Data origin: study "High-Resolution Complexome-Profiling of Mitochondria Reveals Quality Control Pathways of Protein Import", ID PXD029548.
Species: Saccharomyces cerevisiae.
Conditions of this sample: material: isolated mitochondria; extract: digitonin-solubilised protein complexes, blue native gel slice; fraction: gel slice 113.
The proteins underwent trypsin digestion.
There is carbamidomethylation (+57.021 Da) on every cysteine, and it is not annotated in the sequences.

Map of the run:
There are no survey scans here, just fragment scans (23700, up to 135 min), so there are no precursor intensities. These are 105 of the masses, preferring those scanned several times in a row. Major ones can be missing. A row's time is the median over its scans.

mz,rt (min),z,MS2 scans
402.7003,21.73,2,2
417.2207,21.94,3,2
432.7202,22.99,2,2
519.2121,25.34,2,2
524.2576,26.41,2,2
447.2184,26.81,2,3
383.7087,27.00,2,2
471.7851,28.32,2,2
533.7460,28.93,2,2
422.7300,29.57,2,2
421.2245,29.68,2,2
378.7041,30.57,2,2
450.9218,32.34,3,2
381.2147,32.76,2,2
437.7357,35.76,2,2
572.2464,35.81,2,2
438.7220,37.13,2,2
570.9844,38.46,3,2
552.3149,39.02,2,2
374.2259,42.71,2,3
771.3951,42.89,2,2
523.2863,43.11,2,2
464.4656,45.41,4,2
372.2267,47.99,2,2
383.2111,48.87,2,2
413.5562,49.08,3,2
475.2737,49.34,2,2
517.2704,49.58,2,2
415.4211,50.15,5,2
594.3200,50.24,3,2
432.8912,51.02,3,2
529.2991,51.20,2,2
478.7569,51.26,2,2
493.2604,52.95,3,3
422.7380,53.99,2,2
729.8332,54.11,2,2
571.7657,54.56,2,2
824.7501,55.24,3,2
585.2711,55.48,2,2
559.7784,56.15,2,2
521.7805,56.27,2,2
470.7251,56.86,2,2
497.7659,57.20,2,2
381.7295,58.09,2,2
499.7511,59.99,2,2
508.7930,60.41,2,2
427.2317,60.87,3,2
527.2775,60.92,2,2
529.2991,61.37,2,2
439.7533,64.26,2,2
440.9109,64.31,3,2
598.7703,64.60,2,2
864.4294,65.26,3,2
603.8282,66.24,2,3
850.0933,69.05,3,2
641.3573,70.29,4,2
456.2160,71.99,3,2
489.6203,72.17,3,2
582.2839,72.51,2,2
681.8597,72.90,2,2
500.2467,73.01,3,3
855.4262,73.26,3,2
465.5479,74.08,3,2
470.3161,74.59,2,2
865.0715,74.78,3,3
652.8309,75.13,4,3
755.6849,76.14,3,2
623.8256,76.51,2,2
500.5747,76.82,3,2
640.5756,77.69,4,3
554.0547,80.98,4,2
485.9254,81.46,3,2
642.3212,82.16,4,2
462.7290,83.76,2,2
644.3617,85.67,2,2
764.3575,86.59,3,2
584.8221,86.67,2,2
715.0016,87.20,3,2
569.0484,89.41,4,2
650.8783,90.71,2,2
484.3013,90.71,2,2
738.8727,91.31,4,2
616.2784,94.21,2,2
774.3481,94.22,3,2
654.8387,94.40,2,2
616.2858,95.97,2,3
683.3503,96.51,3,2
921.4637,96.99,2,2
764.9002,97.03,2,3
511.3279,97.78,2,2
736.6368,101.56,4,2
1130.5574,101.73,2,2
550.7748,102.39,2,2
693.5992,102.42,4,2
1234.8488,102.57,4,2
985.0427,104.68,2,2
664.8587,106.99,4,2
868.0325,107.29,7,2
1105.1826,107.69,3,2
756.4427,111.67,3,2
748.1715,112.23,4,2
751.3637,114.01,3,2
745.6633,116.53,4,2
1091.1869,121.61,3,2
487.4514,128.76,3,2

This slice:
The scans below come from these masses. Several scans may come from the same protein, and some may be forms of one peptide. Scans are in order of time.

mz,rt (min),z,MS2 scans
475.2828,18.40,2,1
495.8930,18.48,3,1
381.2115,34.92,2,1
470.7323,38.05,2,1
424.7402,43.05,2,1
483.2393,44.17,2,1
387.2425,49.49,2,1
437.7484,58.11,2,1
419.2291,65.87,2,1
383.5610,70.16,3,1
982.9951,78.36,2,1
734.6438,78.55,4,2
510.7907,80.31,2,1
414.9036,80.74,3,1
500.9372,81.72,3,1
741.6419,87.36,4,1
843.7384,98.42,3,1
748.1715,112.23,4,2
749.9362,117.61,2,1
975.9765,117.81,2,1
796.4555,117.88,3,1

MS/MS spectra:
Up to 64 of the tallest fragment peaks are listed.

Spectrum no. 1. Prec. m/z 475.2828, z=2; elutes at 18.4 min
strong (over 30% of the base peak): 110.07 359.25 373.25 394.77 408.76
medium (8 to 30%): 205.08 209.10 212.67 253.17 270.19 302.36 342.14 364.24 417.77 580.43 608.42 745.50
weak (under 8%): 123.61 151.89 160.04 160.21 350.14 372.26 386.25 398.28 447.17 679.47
Interpretation: LRKPIHAD
ID confidence: very strong
Competing matches: none close
Protein: ATP synthase subunit beta, mitochondrial (ATP2, P00830)
Marked peaks:
  110.07 immonium H
  205.08 y2
  209.10 int(HA)
  253.17 b2-NH3
  270.19 b2
  342.14 y3
  364.24 b6-H2O²⁺
  373.25 b6²⁺
  398.28 b3
  408.76 b7²⁺
  580.43 a5
  608.42 b5
  745.50 b6

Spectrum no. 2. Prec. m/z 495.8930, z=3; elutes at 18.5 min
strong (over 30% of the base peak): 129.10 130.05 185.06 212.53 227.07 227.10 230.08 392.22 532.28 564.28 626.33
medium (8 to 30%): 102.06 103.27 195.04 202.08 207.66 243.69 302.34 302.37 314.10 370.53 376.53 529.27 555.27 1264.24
Interpretation: (+42.01)-SDNPEM(+15.99)KPHGTSK
ID confidence: strong
Competing matches: none close
Protein: Phosphatidate cytidylyltransferase (CDS1, P38221)
Marked peaks:
  102.06 a1
  129.10 y1-H2O
  130.05 b1
  202.08 int(DN-CO)
  227.07 b2-H2O
  227.10 int(PE)
  230.08 int(DN)
  392.22 y4
  529.27 y5
  532.28 y10-CH4SO²⁺
  555.27 y10-H2O²⁺
  564.28 y10²⁺
  626.33 y6

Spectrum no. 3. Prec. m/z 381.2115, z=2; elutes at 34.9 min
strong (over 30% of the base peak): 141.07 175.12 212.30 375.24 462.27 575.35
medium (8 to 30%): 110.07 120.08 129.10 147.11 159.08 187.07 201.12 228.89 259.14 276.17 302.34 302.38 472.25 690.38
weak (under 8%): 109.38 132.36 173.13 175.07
Interpretation: ADLSVTR
ID confidence: very strong
Competing matches: none close
Protein: Phosphatidylinositol 4-kinase STT4 (STT4, P37297)
Marked peaks:
  159.08 a2
  173.13 int(LS-CO)
  175.12 y1
  187.07 b2
  201.12 int(LS)
  259.14 y2-NH3
  276.17 y2
  375.24 y3
  462.27 y4
  575.35 y5
  690.38 y6

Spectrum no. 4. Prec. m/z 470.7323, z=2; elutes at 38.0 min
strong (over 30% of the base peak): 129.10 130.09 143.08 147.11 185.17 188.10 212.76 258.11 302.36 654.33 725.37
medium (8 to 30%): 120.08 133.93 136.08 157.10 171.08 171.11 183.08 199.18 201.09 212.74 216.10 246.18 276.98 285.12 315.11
Interpretation: NTACTFVK
ID confidence: strong
Competing matches: none close
Protein: Large ribosomal subunit protein mL57 (MRPL15, P36523)
Marked peaks:
  120.08 immonium F
  129.10 y1-H2O
  130.09 y1-NH3
  147.11 y1
  188.10 a2
  216.10 b2
  246.18 y2
  654.33 y5
  725.37 y6

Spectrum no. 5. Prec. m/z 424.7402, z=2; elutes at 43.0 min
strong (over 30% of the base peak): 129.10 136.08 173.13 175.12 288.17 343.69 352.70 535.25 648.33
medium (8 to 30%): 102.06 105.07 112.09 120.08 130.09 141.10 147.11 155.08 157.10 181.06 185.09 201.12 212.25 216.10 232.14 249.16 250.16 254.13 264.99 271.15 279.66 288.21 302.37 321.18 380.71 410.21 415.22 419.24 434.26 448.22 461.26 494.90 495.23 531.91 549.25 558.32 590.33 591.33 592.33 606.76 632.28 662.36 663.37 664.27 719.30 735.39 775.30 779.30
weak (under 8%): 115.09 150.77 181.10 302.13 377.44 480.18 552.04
Interpretation: ISDVLSSK
ID confidence: strong
Competing matches: none close
Protein: Phosphatidylinositol 4-kinase STT4 (STT4, P37297)
Marked peaks:
  129.10 y1-H2O
  130.09 y1-NH3
  147.11 y1
  173.13 a2
  201.12 b2
  321.18 y3
  415.22 b4
  434.26 y4
  735.39 y7

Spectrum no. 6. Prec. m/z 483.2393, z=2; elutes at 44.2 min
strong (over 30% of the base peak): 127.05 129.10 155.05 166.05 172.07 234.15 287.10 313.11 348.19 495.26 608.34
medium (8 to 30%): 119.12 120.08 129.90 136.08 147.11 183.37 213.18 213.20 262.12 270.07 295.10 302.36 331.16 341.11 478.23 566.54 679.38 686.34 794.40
Interpretation: GNDAIFNSK
ID confidence: very strong
Competing matches: none close
Protein: Phosphatidylinositol 4-kinase STT4 (STT4, P37297)
Marked peaks:
  120.08 immonium F
  129.10 y1-H2O
  147.11 y1
  155.05 b2-NH3
  172.07 b2
  234.15 y2
  262.12 int(FN)
  270.07 b3-NH3
  287.10 b3
  331.16 y3-NH3
  341.11 b4-NH3
  348.19 y3
  478.23 y4-NH3
  495.26 y4
  608.34 y5
  679.38 y6
  794.40 y7

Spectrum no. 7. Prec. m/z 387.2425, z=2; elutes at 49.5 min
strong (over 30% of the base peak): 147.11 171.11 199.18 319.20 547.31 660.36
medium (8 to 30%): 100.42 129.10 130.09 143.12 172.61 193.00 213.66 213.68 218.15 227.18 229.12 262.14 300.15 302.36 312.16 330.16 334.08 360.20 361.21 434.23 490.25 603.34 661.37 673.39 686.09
Interpretation: LILDTAK
ID confidence: very strong
Competing matches: none close
Protein: Phosphatidylinositol 4-kinase STT4 (STT4, P37297)
Marked peaks:
  129.10 y1-H2O
  130.09 y1-NH3
  147.11 y1
  199.18 a2
  218.15 y2
  227.18 b2
  229.12 int(LD)
  312.16 int(LDT-H2O)
  319.20 y3
  330.16 int(LDT)
  434.23 y4
  547.31 y5

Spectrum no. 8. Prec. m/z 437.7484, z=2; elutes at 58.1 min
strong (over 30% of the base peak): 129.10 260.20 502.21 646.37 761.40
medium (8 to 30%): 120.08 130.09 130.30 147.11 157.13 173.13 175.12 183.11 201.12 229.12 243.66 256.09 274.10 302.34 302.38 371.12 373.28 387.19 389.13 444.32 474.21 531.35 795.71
Interpretation: IDDSALLK
ID confidence: very strong
Competing matches: none close
Protein: Phosphatidylinositol 4-kinase STT4 (STT4, P37297)
Marked peaks:
  129.10 y1-H2O
  130.09 y1-NH3
  147.11 y1
  201.12 a2
  229.12 b2
  256.09 int(DSA-H2O)
  260.20 y2
  274.10 int(DSA)
  373.28 y3
  387.19 int(DSAL)
  389.13 int(DDSA)
  444.32 y4
  502.21 b5
  531.35 y5
  646.37 y6
  761.40 y7

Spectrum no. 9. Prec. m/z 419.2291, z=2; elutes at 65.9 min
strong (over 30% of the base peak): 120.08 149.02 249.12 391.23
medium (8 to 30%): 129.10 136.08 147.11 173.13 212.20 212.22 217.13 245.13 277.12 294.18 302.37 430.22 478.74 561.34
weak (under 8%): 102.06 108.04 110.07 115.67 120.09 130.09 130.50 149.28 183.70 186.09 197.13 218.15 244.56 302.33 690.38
Interpretation: FEAVPFK
ID confidence: very strong
Competing matches: none close
Protein: Phosphatidylinositol 4-kinase STT4 (STT4, P37297)
Marked peaks:
  102.06 immonium E
  120.08 immonium F
  129.10 y1-H2O
  130.09 y1-NH3
  147.11 y1
  197.13 int(VP)
  217.13 int(PF-CO)
  245.13 int(PF)
  249.12 a2
  277.12 b2
  294.18 y2
  391.23 y3
  561.34 y5
  690.38 y6

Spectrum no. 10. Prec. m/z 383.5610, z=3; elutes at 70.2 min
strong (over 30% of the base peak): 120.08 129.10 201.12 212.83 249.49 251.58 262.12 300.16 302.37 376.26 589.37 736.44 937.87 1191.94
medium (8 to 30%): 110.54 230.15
Interpretation: LADIFNVTKK
ID confidence: strong
Competing matches: none close
Protein: Phosphatidate cytidylyltransferase (CDS1, P38221)
Marked peaks:
  120.08 immonium F
  129.10 y1-H2O
  300.16 b3
  376.26 y3
  589.37 y5
  736.44 y6

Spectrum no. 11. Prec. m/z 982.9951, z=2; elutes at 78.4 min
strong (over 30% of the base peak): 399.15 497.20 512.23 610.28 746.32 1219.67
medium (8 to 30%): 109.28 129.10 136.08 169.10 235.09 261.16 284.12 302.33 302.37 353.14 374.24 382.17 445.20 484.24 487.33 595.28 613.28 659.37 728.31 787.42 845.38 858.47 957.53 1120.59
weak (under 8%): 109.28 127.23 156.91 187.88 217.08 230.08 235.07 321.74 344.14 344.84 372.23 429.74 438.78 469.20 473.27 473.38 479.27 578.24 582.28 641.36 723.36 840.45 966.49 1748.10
Interpretation: KGSVTSVQAVYVPADDLTD
ID confidence: very strong
Competing matches: none close
Protein: ATP synthase subunit beta, mitochondrial (ATP2, P00830)
Marked peaks:
  136.08 immonium Y
  169.10 b2-NH3
  217.08 y2-H2O
  235.09 y2
  284.12 int(PAD)
  344.14 int(DDL)
  372.23 b4
  399.15 int(PADD)
  429.74 b9²⁺
  445.20 y4-H2O
  473.27 b5
  479.27 b10²⁺
  512.23 int(PADDL)
  613.28 int(PADDLT)
  641.36 b7-H2O
  659.37 b7
  728.31 y7-H2O
  746.32 y7
  787.42 b8
  840.45 b9-H2O
  845.38 y8
  858.47 b9
  957.53 b10
  1120.59 b11
  1219.67 b12

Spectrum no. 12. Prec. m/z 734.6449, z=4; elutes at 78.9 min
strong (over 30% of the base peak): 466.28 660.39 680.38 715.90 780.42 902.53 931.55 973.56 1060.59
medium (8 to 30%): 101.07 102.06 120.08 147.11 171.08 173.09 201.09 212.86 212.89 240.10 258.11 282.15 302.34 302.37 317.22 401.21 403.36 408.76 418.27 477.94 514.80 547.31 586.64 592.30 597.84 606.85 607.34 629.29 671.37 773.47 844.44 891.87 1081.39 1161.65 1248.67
Interpretation: LRKPIHADPPSFAEQSTSAEILETGIK
ID confidence: very strong
Competing matches: none close
Protein: ATP synthase subunit beta, mitochondrial (ATP2, P00830)
Marked peaks:
  101.07 immonium Q
  102.06 immonium E
  120.08 immonium F
  147.11 y1
  173.09 int(AE-CO)
  201.09 int(AE)
  240.10 int(EQ-H2O)
  258.11 int(EQ)
  282.15 int(PPS)
  317.22 y3
  408.76 b7²⁺
  418.27 y4
  466.28 b8²⁺
  514.80 b9²⁺
  547.31 y5
  592.30 b16³⁺
  597.84 b11-H2O²⁺
  606.85 b11²⁺
  629.29 int(PPSFAE)
  660.39 y6
  671.37 b12-H2O²⁺
  680.38 b12²⁺
  715.90 b13²⁺
  773.47 y7
  780.42 b14²⁺
  844.44 b15²⁺
  902.53 y8
  931.55 b8
  973.56 y9
  1060.59 y10
  1161.65 y11
  1248.67 y12

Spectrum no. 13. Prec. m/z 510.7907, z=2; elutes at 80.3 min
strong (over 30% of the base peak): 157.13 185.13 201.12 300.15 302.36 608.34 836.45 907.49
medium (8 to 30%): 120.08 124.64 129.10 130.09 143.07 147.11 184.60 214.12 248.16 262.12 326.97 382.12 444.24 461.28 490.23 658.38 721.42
Against scan 10, this peptide measures about 128.09 Da lighter. Shared peaks include scan 10's b3. Shifted by that mass: scan 10's y3 to 248.16 (y2 here), y5 to 461.28 (y4 here), y6 to 608.34 (y5 here).
Interpretation: LADIFNVTK
ID confidence: very strong
Competing matches: none close
Protein: Phosphatidate cytidylyltransferase (CDS1, P38221)
Marked peaks:
  120.08 immonium F
  129.10 y1-H2O
  130.09 y1-NH3
  147.11 y1
  157.13 a2
  185.13 b2
  201.12 int(VT)
  214.12 int(NV)
  248.16 y2
  262.12 int(FN)
  300.15 b3
  444.24 y4-NH3
  461.28 y4
  490.23 int(DIFN)
  608.34 y5
  721.42 y6
  836.45 y7
  907.49 y8

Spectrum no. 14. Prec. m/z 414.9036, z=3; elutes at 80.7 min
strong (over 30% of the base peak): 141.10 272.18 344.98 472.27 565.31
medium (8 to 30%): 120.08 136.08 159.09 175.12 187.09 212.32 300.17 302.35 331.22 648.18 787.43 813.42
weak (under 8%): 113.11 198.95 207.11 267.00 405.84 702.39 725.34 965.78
Interpretation: LWIQELERR
ID confidence: very strong
Competing matches: none close
Protein: Respiratory supercomplex factor 1, mitochondrial (RCF1, Q03713)
Marked peaks:
  159.09 immonium W
  175.12 y1
  272.18 a2
  300.17 b2
  331.22 y2
  472.27 y7²⁺
  565.31 y8²⁺
  702.39 y5
  813.42 y6-NH3

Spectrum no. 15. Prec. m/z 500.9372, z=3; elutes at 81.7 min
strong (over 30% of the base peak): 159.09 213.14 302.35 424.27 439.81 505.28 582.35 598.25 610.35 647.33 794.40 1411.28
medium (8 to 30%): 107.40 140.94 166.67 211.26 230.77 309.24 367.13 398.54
Interpretation: RPVAWPFGSNELK
ID confidence: strong
Competing matches: none close
Protein: Phosphatidylinositol 4-kinase STT4 (STT4, P37297)
Marked peaks:
  159.09 immonium W
  424.27 b4
  582.35 a5
  610.35 b5
  647.33 y6
  794.40 y7

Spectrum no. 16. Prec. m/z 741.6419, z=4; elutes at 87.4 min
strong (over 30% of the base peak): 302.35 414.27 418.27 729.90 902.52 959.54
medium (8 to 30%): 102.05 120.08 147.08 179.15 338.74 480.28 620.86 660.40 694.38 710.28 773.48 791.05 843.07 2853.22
Interpretation: (+27.99)-LRKPIHADPPSFAEQSTSAEILETGIK
ID confidence: very weak
Competing matches: none close
Protein: ATP synthase subunit beta, mitochondrial (ATP2, P00830), if the peptide is right
Marked peaks:
  102.05 immonium E
  120.08 immonium F
  418.27 y4
  660.40 y6
  694.38 b12²⁺
  729.90 b13²⁺
  773.48 b6
  902.52 y8
  959.54 b8

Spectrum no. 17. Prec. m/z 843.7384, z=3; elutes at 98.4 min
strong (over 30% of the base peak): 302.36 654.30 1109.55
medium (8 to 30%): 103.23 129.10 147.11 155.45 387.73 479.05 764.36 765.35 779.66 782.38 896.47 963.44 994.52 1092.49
Interpretation: KINEEDYAENTLDVLQSTDGFK
ID confidence: strong
Competing matches: none close
Protein: Signal recognition particle receptor subunit beta (SRP102, P36057)
Marked peaks:
  129.10 y1-H2O
  147.11 y1
  654.30 y6
  764.36 y7-H2O
  765.35 y7-NH3
  782.38 y7
  963.44 b8
  994.52 y9
  1092.49 b9
  1109.55 y10

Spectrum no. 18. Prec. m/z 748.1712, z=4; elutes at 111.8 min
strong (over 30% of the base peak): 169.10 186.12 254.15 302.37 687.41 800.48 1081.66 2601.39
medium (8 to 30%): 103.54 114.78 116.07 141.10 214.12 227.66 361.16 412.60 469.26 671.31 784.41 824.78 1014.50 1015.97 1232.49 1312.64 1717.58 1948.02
Interpretation: VTAVIGAIVDVHFEQSELPAILNALEIK
ID confidence: weak
Competing matches: none close
Protein: ATP synthase subunit beta, mitochondrial (ATP2, P00830), if the peptide is right
Marked peaks:
  254.15 b3-H2O
  687.41 y6
  800.48 y7
  1081.66 y10
  2601.39 b25

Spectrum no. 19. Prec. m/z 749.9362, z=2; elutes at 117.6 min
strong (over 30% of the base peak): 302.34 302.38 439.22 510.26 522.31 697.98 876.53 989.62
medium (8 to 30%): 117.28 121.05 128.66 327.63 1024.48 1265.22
Interpretation: (-17.03)-QDVLALQLISLFR
ID confidence: strong
Competing matches: none close
Protein: Phosphatidylinositol 4-kinase STT4 (STT4, P37297)
Marked peaks:
  439.22 b4
  510.26 b5
  522.31 y4
  876.53 y7
  989.62 y8

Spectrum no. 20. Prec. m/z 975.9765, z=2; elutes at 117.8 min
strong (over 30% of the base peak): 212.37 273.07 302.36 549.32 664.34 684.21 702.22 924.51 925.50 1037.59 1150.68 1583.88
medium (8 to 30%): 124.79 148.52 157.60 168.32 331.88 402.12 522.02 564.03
Interpretation: (+27.99)-DEEGQDVLLFIDNIFR
ID confidence: strong
Competing matches: none close
Protein: ATP synthase subunit beta, mitochondrial (ATP2, P00830)
Marked peaks:
  273.07 b2
  402.12 b3
  549.32 y4
  664.34 y5
  684.21 b6-H2O
  702.22 b6
  924.51 y7
  1037.59 y8
  1150.68 y9

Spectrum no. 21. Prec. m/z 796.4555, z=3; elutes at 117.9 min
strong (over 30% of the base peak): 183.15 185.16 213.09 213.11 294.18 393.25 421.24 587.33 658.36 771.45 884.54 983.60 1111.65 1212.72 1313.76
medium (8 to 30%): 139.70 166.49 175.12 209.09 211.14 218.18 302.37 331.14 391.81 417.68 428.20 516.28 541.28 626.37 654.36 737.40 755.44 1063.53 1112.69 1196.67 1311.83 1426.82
Interpretation: (-17.03)-QPLVPIGCLLTTGAVILAAQNVR
ID confidence: very strong
Competing matches: none close
Protein: Respiratory supercomplex factor 1, mitochondrial (RCF1, Q03713)
Marked peaks:
  175.12 y1
  183.15 int(PL-CO)
  209.09 b2
  211.14 int(PL)
  294.18 a3
  331.14 int(IGC)
  393.25 a4
  421.24 b4
  428.20 int(PIGC)
  516.28 y4
  541.28 int(PIGCL)
  587.33 y5
  654.36 int(PIGCLL)
  658.36 y6
  771.45 y7
  884.54 y8
  983.60 y9
  1111.65 y11
  1212.72 y12
  1313.76 y13
  1426.82 y14

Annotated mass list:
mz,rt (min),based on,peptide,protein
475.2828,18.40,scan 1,LRKPIHAD,ATP2
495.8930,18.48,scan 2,(+42.01)-SDNPEM(+15.99)KPHGTSK,CDS1
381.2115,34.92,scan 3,ADLSVTR,STT4
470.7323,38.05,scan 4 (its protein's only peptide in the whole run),NTACTFVK,MRPL15 (rests on one peptide)
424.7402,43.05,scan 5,ISDVLSSK,STT4
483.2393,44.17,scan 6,GNDAIFNSK,STT4
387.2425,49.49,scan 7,LILDTAK,STT4
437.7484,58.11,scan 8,IDDSALLK,STT4
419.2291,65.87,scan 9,FEAVPFK,STT4
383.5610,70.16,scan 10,LADIFNVTKK,CDS1
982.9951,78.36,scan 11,KGSVTSVQAVYVPADDLTD,ATP2
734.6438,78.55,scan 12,LRKPIHADPPSFAEQSTSAEILETGIK,ATP2
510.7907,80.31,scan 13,LADIFNVTK,CDS1
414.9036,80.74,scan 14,LWIQELERR,RCF1
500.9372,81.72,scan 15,RPVAWPFGSNELK,STT4
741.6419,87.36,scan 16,(+27.99)-LRKPIHADPPSFAEQSTSAEILETGIK (only a guess),"ATP2, if the peptide is right"
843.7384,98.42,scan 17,KINEEDYAENTLDVLQSTDGFK,SRP102
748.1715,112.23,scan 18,VTAVIGAIVDVHFEQSELPAILNALEIK (uncertain),"ATP2, if the peptide is right"
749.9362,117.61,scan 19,(-17.03)-QDVLALQLISLFR,STT4
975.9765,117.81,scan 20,(+27.99)-DEEGQDVLLFIDNIFR,ATP2
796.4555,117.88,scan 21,(-17.03)-QPLVPIGCLLTTGAVILAAQNVR,RCF1

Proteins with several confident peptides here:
- Scans 1, 11, 12 and 20: 4 peptides of ATP synthase subunit beta, mitochondrial (ATP2, P00830). These scans cover residues 146-172, 278-293 and 334-352 of its 511 residues. Scans 16 and 18 may belong here too.
- Scans 2, 10 and 13: 3 peptides of Phosphatidate cytidylyltransferase (CDS1, P38221). These scans cover residues 2-14 and 442-451 of its 457 residues.
- Scans 3, 5, 6, 7, 8, 9, 15 and 19: 8 peptides of Phosphatidylinositol 4-kinase STT4 (STT4, P37297). These scans cover residues 104-111, 599-606, 844-852, 1280-1292, 1295-1301, 1485-1491, 1654-1666 and 1786-1792 of its 1900 residues.
- Scans 14 and 21: 2 peptides of Respiratory supercomplex factor 1, mitochondrial (RCF1, Q03713). These scans cover residues 31-53 and 109-117 of its 159 residues.